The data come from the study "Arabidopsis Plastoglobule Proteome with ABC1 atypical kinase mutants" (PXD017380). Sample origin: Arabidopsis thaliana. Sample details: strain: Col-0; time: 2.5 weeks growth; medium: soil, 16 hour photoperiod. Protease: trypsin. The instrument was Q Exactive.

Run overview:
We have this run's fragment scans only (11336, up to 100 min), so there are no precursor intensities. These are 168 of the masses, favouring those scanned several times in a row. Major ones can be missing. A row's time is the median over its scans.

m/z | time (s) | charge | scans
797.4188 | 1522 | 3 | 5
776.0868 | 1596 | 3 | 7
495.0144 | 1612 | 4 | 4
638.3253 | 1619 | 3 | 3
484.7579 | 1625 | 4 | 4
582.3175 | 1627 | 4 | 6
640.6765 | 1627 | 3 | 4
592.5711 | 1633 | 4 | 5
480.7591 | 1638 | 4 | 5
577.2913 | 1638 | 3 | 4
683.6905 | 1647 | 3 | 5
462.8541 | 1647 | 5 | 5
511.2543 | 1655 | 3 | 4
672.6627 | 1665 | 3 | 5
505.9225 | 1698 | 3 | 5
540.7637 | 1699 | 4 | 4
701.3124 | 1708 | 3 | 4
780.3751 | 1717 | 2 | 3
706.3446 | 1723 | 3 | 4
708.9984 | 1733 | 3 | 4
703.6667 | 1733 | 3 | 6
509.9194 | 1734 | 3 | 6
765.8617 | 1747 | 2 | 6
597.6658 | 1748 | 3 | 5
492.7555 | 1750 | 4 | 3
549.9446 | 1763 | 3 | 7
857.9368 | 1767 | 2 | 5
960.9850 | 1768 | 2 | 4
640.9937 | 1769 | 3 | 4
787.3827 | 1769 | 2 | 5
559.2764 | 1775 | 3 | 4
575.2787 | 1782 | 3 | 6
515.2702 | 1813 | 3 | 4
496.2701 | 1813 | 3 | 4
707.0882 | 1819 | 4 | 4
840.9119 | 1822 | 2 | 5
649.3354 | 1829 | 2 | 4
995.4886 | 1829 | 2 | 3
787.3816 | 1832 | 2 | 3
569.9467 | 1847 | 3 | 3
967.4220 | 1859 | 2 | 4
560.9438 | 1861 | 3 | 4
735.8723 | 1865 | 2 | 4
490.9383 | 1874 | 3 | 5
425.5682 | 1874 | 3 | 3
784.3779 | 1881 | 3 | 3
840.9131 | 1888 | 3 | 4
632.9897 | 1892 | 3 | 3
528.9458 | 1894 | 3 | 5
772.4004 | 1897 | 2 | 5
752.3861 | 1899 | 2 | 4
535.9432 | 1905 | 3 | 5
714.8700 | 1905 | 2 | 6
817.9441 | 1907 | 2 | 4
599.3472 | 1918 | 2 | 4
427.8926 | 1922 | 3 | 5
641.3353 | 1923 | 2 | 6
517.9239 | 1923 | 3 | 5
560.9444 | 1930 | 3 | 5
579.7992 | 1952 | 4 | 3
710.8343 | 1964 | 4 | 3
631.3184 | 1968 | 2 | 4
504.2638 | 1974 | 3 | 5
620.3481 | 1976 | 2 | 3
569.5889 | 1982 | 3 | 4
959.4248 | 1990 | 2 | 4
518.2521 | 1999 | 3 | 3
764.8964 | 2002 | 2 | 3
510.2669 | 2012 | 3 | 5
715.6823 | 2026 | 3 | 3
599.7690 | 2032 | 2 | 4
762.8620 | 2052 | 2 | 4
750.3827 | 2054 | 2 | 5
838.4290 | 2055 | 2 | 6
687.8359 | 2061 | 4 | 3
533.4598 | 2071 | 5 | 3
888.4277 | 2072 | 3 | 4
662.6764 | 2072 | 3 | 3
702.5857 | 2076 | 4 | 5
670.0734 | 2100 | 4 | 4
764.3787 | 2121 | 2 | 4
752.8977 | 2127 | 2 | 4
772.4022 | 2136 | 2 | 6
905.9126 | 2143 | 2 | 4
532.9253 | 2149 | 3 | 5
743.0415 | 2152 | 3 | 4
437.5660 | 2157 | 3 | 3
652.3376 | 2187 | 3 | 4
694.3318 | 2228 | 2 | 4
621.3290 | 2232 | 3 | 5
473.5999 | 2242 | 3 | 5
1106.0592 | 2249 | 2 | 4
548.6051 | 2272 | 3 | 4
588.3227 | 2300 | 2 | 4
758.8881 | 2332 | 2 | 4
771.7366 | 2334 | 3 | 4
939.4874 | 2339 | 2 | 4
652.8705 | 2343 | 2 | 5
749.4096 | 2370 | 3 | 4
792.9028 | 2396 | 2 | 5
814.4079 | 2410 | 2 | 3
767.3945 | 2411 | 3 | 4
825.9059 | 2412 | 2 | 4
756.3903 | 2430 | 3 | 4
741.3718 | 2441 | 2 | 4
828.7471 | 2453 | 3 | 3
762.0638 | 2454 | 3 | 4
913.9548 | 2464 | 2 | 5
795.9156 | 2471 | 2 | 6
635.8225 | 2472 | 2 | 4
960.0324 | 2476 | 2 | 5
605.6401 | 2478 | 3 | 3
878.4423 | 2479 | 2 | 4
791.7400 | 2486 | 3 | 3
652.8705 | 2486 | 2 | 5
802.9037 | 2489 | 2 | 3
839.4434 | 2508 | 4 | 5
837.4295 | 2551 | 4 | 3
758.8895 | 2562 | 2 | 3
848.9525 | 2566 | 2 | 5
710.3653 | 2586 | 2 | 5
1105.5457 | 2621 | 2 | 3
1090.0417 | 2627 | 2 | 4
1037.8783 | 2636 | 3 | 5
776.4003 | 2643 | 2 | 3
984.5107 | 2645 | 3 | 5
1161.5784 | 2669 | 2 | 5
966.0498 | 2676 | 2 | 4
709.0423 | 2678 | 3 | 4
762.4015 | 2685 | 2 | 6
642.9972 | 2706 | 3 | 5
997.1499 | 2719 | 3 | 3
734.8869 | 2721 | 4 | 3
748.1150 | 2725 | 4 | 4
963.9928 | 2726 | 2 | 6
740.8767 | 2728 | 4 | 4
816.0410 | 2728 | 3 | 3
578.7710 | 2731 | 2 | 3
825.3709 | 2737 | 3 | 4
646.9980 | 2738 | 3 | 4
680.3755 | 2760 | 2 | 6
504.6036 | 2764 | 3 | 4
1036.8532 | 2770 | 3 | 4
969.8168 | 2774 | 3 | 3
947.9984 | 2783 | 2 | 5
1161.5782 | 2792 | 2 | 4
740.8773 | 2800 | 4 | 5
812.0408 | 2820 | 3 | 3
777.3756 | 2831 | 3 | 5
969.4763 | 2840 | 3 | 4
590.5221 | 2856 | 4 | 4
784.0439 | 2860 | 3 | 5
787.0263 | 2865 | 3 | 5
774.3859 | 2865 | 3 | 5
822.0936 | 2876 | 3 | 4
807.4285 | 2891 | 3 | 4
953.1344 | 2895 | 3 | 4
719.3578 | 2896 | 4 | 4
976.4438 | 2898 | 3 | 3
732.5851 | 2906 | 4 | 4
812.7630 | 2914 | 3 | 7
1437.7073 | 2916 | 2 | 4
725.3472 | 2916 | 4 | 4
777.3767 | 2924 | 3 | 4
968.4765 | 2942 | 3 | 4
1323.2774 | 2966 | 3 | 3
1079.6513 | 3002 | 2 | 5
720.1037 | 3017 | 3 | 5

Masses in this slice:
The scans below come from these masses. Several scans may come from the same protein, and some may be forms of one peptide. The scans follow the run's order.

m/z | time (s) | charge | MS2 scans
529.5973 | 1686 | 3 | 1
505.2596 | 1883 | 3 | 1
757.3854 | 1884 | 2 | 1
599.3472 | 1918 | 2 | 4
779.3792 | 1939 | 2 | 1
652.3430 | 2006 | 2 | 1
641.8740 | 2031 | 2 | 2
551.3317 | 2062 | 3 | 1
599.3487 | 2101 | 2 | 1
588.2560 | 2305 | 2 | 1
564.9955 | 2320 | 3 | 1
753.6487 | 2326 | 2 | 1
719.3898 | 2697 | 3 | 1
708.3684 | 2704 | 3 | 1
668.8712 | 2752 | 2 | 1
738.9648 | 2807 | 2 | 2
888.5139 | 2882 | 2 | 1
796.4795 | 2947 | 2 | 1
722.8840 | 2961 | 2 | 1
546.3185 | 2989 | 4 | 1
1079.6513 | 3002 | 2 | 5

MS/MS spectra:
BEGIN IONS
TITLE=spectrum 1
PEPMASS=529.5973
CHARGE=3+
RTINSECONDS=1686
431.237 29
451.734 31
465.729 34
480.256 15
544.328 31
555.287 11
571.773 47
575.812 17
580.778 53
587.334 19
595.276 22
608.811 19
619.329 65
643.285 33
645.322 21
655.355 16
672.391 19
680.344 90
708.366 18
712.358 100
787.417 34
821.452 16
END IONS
Peptide candidates:
1) YGESGSK[Carbamidomethyl]LIDM[Oxidation]SVK, 0.70
Peak identities:
  480.256 y4
  575.812 y10^2
  587.334 y11-CH4SO^2
  595.276 y5
  619.329 y11^2
  708.366 y6
  712.358 y13^2
  821.452 y7

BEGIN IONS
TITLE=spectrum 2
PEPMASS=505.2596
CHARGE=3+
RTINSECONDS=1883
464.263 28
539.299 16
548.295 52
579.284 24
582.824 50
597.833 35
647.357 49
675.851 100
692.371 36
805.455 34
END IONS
Peptide candidates:
1) YGESGSKLIDMSVK, 0.99
Peak identities:
  464.263 y4
  539.299 y10^2
  579.284 y5
  582.824 y11^2
  675.851 y13^2
  692.371 y6
  805.455 y7

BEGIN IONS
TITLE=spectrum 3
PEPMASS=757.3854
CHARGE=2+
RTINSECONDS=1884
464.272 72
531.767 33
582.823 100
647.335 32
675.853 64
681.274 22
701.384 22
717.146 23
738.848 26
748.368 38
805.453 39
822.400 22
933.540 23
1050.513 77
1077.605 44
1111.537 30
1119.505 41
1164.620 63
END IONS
The same neutral mass as scan 2, in a different charge state and at about the same time. Shared peaks include scan 2's y7, y11^2 and y13^2.
Peptide candidates:
1) YGESGSKLIDMSVK, 0.99
Peak identities:
  582.823 y11^2
  647.335 y12^2
  675.853 y13^2
  748.368 parent-H2O^2
  805.453 y7
  822.400 b8
  933.540 y8
  1050.513 b10
  1077.605 y10
  1164.620 y11

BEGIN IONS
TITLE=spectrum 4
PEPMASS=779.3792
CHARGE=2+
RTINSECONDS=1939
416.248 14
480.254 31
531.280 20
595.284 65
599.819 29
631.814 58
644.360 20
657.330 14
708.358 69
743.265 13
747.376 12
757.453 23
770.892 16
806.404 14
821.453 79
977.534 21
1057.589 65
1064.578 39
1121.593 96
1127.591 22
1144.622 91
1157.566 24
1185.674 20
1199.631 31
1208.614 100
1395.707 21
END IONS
Compared with scan 3, the neutral mass is about 43.99 Da heavier. Moved by the same mass: that scan's y8 to 977.534, y10 to 1121.593, y11 to 1208.614.
Peptide candidates:
1) YGESGSK[Formyl]LIDM[Oxidation]SVK, 0.90
Peak identities:
  480.254 y4
  531.280 y5-CH4SO
  595.284 y5
  708.358 y6
  757.453 y7-CH4SO
  821.453 y7
  977.534 y8
  1064.578 y9
  1121.593 y10
  1208.614 y11

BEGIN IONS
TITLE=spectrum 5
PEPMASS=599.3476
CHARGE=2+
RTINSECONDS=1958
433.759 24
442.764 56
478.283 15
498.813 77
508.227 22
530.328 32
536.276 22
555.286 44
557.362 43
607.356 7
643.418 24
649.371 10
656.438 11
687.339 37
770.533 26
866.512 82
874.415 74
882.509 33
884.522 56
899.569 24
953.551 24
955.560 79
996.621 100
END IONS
Peptide candidates:
1) LEAP[Oxidation]QLAQIAK, 0.40
Peak identities:
  442.764 y8^2
  478.283 y9^2
  530.328 y5
  555.286 b5
  643.418 y6
  884.522 y8
  955.560 y9

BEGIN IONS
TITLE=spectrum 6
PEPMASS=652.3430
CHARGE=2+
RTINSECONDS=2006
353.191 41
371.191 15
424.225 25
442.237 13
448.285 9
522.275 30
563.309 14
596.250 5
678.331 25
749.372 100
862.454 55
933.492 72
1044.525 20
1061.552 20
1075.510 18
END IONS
Peptide candidates:
1) EIQAIADDITSK, 0.99
Peak identities:
  371.191 b3
  424.225 b4-H2O
  442.237 b4
  448.285 y4
  522.275 y10-H2O^2
  563.309 y5
  678.331 y6
  749.372 y7
  862.454 y8
  933.492 y9
  1044.525 y10-NH3
  1061.552 y10

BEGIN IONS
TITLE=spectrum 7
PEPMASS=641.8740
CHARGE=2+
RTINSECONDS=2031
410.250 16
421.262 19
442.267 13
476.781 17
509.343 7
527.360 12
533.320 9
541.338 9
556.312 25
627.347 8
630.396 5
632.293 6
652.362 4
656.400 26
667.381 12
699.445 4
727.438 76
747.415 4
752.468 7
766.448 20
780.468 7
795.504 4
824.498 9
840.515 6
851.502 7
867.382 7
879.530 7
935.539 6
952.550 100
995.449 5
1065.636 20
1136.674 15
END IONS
Peptide candidates:
1) SVVKLEAPQLAQ, 0.99
Peak identities:
  442.267 KLEA internal
  476.781 b9^2
  509.343 b5-H2O
  527.360 b5
  533.320 b10^2
  556.312 y5
  627.347 y6
  656.400 b6
  699.445 a7
  727.438 b7
  824.498 b8
  952.550 b9
  1065.636 b10
  1136.674 b11

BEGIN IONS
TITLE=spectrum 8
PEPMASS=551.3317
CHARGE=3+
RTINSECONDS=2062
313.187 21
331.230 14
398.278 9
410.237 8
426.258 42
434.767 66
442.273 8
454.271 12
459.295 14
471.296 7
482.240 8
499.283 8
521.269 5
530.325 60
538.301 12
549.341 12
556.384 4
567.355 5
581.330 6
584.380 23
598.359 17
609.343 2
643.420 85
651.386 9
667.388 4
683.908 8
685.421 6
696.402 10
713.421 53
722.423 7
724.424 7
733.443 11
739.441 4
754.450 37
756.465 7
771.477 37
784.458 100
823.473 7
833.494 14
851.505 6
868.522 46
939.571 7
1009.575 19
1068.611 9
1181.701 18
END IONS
Peptide candidates:
1) SVVK[Carbamidomethyl]LEAPQLAQIAK, 0.85
Peak identities:
  313.187 QLA internal
  331.230 y3
  398.278 VK[Carbamidomethyl]L internal
  426.258 y8-NH3^2
  434.767 y8^2
  442.273 y4-NH3
  454.271 b4-NH3
  459.295 y4
  471.296 b4
  530.325 y5
  538.301 PQLAQ internal
  556.384 a5
  567.355 b5-NH3
  584.380 b5
  643.420 y6
  651.386 PQLAQI internal
  683.908 y12^2
  696.402 b6-NH3
  713.421 b6
  733.443 y13^2
  754.450 y7-NH3
  756.465 a7
  771.477 y7
  784.458 b7
  851.505 y8-NH3
  868.522 y8
  939.571 y9
  1009.575 b9
  1068.611 y10
  1181.701 y11

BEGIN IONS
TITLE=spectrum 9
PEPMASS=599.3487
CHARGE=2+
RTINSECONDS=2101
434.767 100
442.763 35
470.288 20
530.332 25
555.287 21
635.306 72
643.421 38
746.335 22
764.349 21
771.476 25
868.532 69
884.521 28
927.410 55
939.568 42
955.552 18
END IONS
Peptide candidates: not identified

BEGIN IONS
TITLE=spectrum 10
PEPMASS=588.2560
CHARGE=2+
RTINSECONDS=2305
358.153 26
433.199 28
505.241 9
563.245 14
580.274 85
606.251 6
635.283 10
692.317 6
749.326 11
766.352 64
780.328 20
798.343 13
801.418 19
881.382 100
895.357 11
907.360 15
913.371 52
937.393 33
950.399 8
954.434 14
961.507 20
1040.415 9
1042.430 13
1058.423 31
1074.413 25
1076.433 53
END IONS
Peptide candidates:
1) VYDW[Dioxidation]FEER, 0.60
Peak identities:
  563.245 y4-NH3
  580.274 y4
  780.328 y5-H2O
  798.343 y5
  895.357 y6-H2O
  913.371 y6
  1058.423 y7-H2O
  1076.433 y7

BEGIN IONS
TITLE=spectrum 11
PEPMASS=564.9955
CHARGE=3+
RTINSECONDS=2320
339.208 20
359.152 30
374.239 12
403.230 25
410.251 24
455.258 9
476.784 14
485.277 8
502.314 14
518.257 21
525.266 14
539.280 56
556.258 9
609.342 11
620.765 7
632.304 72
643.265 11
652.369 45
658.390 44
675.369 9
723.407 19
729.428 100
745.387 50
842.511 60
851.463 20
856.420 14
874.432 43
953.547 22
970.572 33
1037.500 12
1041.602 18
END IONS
Peptide candidates:
1) LEAPQLAQIAK[Formyl]QVQK, 0.90
Peak identities:
  374.239 y3
  485.277 y4-NH3
  539.280 b5
  652.369 b6
  658.390 y5
  723.407 b7
  729.428 y6
  842.511 y7
  851.463 b8
  953.547 y8-NH3
  970.572 y8
  1041.602 y9

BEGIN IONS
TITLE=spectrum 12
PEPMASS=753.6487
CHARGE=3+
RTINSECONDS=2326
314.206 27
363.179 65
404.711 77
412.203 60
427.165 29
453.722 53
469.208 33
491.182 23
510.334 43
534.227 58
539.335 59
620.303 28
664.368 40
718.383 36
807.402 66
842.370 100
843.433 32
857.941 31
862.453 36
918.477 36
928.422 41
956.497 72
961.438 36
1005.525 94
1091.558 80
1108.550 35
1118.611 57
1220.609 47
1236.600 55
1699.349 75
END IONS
Peptide candidates: no confident match

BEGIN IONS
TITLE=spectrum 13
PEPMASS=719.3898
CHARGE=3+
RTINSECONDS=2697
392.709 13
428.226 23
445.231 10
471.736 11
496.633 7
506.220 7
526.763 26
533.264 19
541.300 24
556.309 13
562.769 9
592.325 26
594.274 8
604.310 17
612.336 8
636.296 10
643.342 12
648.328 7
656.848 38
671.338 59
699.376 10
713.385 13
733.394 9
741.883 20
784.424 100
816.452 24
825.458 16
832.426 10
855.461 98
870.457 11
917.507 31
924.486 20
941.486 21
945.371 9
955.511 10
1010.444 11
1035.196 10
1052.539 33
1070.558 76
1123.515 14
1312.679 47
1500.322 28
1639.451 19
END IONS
Peptide candidates:
1) [Carbamidomethyl]-KQLEDIASQLELGEIQLAT, 0.50
2) K[Carbamidomethyl]QLEDIASQLELGEIQLAT, 0.20
Positional isomers that this scan does not fully resolve.
Peak identities under the best match:
  392.709 b6^2
  428.226 b7^2
  526.763 b9-H2O^2
  556.309 b4
  592.325 b10^2
  643.342 a5
  648.328 b11-NH3^2
  656.848 b11^2
  671.338 b5
  713.385 b12^2
  733.394 b13-NH3^2
  741.883 b13^2
  784.424 b6
  855.461 b7
  924.486 b8-H2O
  955.511 y9-H2O
  1052.539 b9-H2O
  1070.558 b9
  1312.679 b11

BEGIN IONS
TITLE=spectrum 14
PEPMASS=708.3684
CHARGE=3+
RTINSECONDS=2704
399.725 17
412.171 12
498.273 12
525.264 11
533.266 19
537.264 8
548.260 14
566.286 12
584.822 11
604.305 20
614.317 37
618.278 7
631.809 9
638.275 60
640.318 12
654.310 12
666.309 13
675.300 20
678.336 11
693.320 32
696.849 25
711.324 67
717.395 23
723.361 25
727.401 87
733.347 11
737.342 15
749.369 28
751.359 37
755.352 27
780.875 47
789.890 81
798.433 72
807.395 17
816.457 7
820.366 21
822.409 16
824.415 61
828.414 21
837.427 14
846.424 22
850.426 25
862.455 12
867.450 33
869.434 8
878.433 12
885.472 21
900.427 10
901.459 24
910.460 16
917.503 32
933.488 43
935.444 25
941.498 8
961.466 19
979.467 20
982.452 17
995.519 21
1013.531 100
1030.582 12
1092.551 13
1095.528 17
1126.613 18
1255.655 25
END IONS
Peptide candidates:
1) KQLEDIASQLELGEIQLAT with an aluminium ion in place of three protons (+23.958 Da) (unlocalised), 0.90
Peak identities:
  399.725 b7^2
  614.317 b5
  727.401 b6
  737.342 y7-H2O
  755.352 y7
  780.875 b14-H2O^2
  789.890 b14^2
  798.433 b7
  837.427 b15-H2O^2
  846.424 b15^2
  850.426 y8-H2O
  867.450 b8-H2O
  885.472 b8
  901.459 b16-H2O^2
  910.460 b16^2
  979.467 y9-H2O
  995.519 b9-H2O
  1013.531 b9
  1092.551 y10-H2O
  1126.613 b10
  1255.655 b11

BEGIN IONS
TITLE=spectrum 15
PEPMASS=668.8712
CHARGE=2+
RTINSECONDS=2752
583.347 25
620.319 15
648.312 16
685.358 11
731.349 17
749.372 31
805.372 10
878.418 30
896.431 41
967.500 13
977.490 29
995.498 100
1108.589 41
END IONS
Peptide candidates:
1) FYSLHTFVLPL, 0.99
Peak identities:
  620.319 a5
  648.312 b5
  731.349 b6-H2O
  749.372 b6
  878.418 b7-H2O
  896.431 b7
  967.500 a8
  977.490 b8-H2O
  995.498 b8
  1108.589 b9

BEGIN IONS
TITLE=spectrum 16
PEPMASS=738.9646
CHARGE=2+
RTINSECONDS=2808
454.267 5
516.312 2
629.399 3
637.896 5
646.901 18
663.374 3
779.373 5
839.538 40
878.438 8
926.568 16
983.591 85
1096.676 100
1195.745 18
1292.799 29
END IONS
Peptide candidates:
1) AIPVIGSPLVELLR, 0.99
Peak identities:
  454.267 PVIGS internal
  629.399 y5
  637.896 y12-H2O^2
  646.901 y12^2
  839.538 y7
  926.568 y8
  983.591 y9
  1096.676 y10
  1195.745 y11
  1292.799 y12

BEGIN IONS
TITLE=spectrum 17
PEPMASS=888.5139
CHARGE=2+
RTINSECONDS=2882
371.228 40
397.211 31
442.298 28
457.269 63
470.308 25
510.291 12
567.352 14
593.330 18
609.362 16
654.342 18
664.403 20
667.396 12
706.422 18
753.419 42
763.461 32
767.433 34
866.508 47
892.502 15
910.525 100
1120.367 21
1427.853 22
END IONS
Peptide candidates:
1) IVTGVPDAIPVIGSPLVE, 0.90
Peak identities:
  371.228 b4
  397.211 PDAI internal
  457.269 y4
  567.352 b6
  593.330 PDAIPV internal
  753.419 b8
  866.508 b9
  892.502 y9-H2O
  910.525 y9

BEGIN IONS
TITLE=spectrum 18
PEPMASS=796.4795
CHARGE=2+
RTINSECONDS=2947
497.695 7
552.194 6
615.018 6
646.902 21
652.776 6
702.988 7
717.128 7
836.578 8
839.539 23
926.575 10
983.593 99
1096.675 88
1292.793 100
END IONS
Against scan 16, this peptide measures about 115.03 Da heavier. Recurring here: that scan's y7, y8, y9, y10, y12 and y12^2.
Peptide candidates:
1) DAIPVIGSPLVELLR, 0.90
Peak identities:
  646.902 y12^2
  839.539 y7
  926.575 y8
  983.593 y9
  1096.675 y10
  1292.793 y12

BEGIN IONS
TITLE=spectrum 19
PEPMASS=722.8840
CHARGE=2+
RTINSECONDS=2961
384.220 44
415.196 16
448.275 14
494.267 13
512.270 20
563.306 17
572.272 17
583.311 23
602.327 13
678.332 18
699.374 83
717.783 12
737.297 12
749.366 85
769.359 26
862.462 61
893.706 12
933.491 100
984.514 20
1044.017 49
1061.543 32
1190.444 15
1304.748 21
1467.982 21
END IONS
Against scan 6, the neutral mass is about 141.08 Da heavier. The peaks in common include scan 6's y4, y5, y6, y7, y8, y9 and y10. Moved by the same mass: that scan's b3 to 512.270 (b4 here), b4 to 583.311 (b5 here).
Peptide candidates:
1) [Formyl]-LEIQAIADDITSK, 0.90
Peak identities:
  384.220 b3
  448.275 y4
  494.267 b4-H2O
  512.270 b4
  563.306 y5
  583.311 b5
  678.332 y6
  749.366 y7
  862.462 y8
  933.491 y9
  1061.543 y10

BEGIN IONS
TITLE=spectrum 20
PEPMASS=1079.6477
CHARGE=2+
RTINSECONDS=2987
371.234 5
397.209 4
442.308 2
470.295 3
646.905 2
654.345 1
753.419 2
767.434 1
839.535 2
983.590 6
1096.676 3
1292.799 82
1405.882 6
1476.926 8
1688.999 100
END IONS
Relative to scan 17, the neutral mass is about 382.27 Da heavier. Recurring here: that scan's b4 and b8. Moved by the same mass: scan 17's y4 to 839.535 (y7 here), y9 to 1292.799 (y12 here).
Peptide candidates:
1) IVTGVPDAIPVIGSPLVELLR, 0.90
Peak identities:
  371.234 b4
  397.209 PDAI internal
  470.295 b5
  646.905 y12^2
  753.419 b8
  839.535 y7
  983.590 y9
  1096.676 y10
  1292.799 y12
  1405.882 y13
  1476.926 y14
  1688.999 y16

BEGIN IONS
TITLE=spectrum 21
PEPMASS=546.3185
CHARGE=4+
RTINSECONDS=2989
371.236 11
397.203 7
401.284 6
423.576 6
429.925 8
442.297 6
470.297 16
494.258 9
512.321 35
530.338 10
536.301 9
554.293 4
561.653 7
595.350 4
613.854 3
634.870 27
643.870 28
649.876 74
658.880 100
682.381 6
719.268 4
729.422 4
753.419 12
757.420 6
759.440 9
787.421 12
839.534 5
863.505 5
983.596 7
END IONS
Peptide candidates:
1) IVTGVPDAIPVIGSPLVELLR + an aluminium ion in place of three protons (+23.958 Da) (site open), 0.40
Peak identities:
  371.236 b4
  401.284 y3
  470.297 b5
  554.293 y4
  649.876 y12-H2O^2
  658.880 y12^2
  682.381 b7
  753.419 b8
  863.505 y7

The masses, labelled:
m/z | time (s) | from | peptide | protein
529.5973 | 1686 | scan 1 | YGESGSK[Carbamidomethyl]LIDM[Oxidation]SVK (uncertain) | ATPD, if the peptide is right
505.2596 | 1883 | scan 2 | YGESGSKLIDMSVK | ATPD
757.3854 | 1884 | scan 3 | YGESGSKLIDMSVK | ATPD
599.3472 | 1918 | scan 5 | LEAP[Oxidation]QLAQIAK (only a guess) | ATPD, if the peptide is right
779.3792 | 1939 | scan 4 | YGESGSK[Formyl]LIDM[Oxidation]SVK | ATPD
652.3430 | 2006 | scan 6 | EIQAIADDITSK | petB
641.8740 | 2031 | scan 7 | SVVKLEAPQLAQ | ATPD
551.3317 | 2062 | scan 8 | SVVK[Carbamidomethyl]LEAPQLAQIAK | ATPD
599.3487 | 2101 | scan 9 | no label | -
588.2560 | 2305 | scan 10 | VYDW[Dioxidation]FEER (uncertain) | petB, if the peptide is right
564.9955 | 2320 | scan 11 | LEAPQLAQIAK[Formyl]QVQK | ATPD
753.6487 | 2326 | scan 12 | no label | -
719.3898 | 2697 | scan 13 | [Carbamidomethyl]-KQLEDIASQLELGEIQLAT (only a guess) | ATPD, if the peptide is right
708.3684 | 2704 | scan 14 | KQLEDIASQLELGEIQLAT, carrying an aluminium ion in place of three protons (+23.958 Da) at an undetermined site | ATPD
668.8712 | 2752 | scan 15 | FYSLHTFVLPL | petB
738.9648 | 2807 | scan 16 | AIPVIGSPLVELLR | petB
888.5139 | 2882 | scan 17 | IVTGVPDAIPVIGSPLVE | petB
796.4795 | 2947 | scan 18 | DAIPVIGSPLVELLR | petB
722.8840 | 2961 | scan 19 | [Formyl]-LEIQAIADDITSK | petB
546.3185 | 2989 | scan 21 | IVTGVPDAIPVIGSPLVELLR plus an aluminium ion in place of three protons (+23.958 Da), site not determined (only a guess) | petB, if the peptide is right
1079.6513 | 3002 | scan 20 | IVTGVPDAIPVIGSPLVELLR | petB

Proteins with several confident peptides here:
- Scans 2, 3, 4, 7, 8, 11 and 14: 5 peptides of ATP synthase subunit delta, chloroplastic (ATPD, Q9SSS9). These scans cover residues 159-177 and 202-234 of its 234 residues. Scans 1, 5 and 13 may belong here too.
- Scans 6, 15, 16, 17, 18, 19 and 20: 7 peptides of Cytochrome b6 (petB, P56773). These scans cover residues 12-24, 150-170 and 183-193 of its 215 residues. Scans 10 and 21 may belong here too.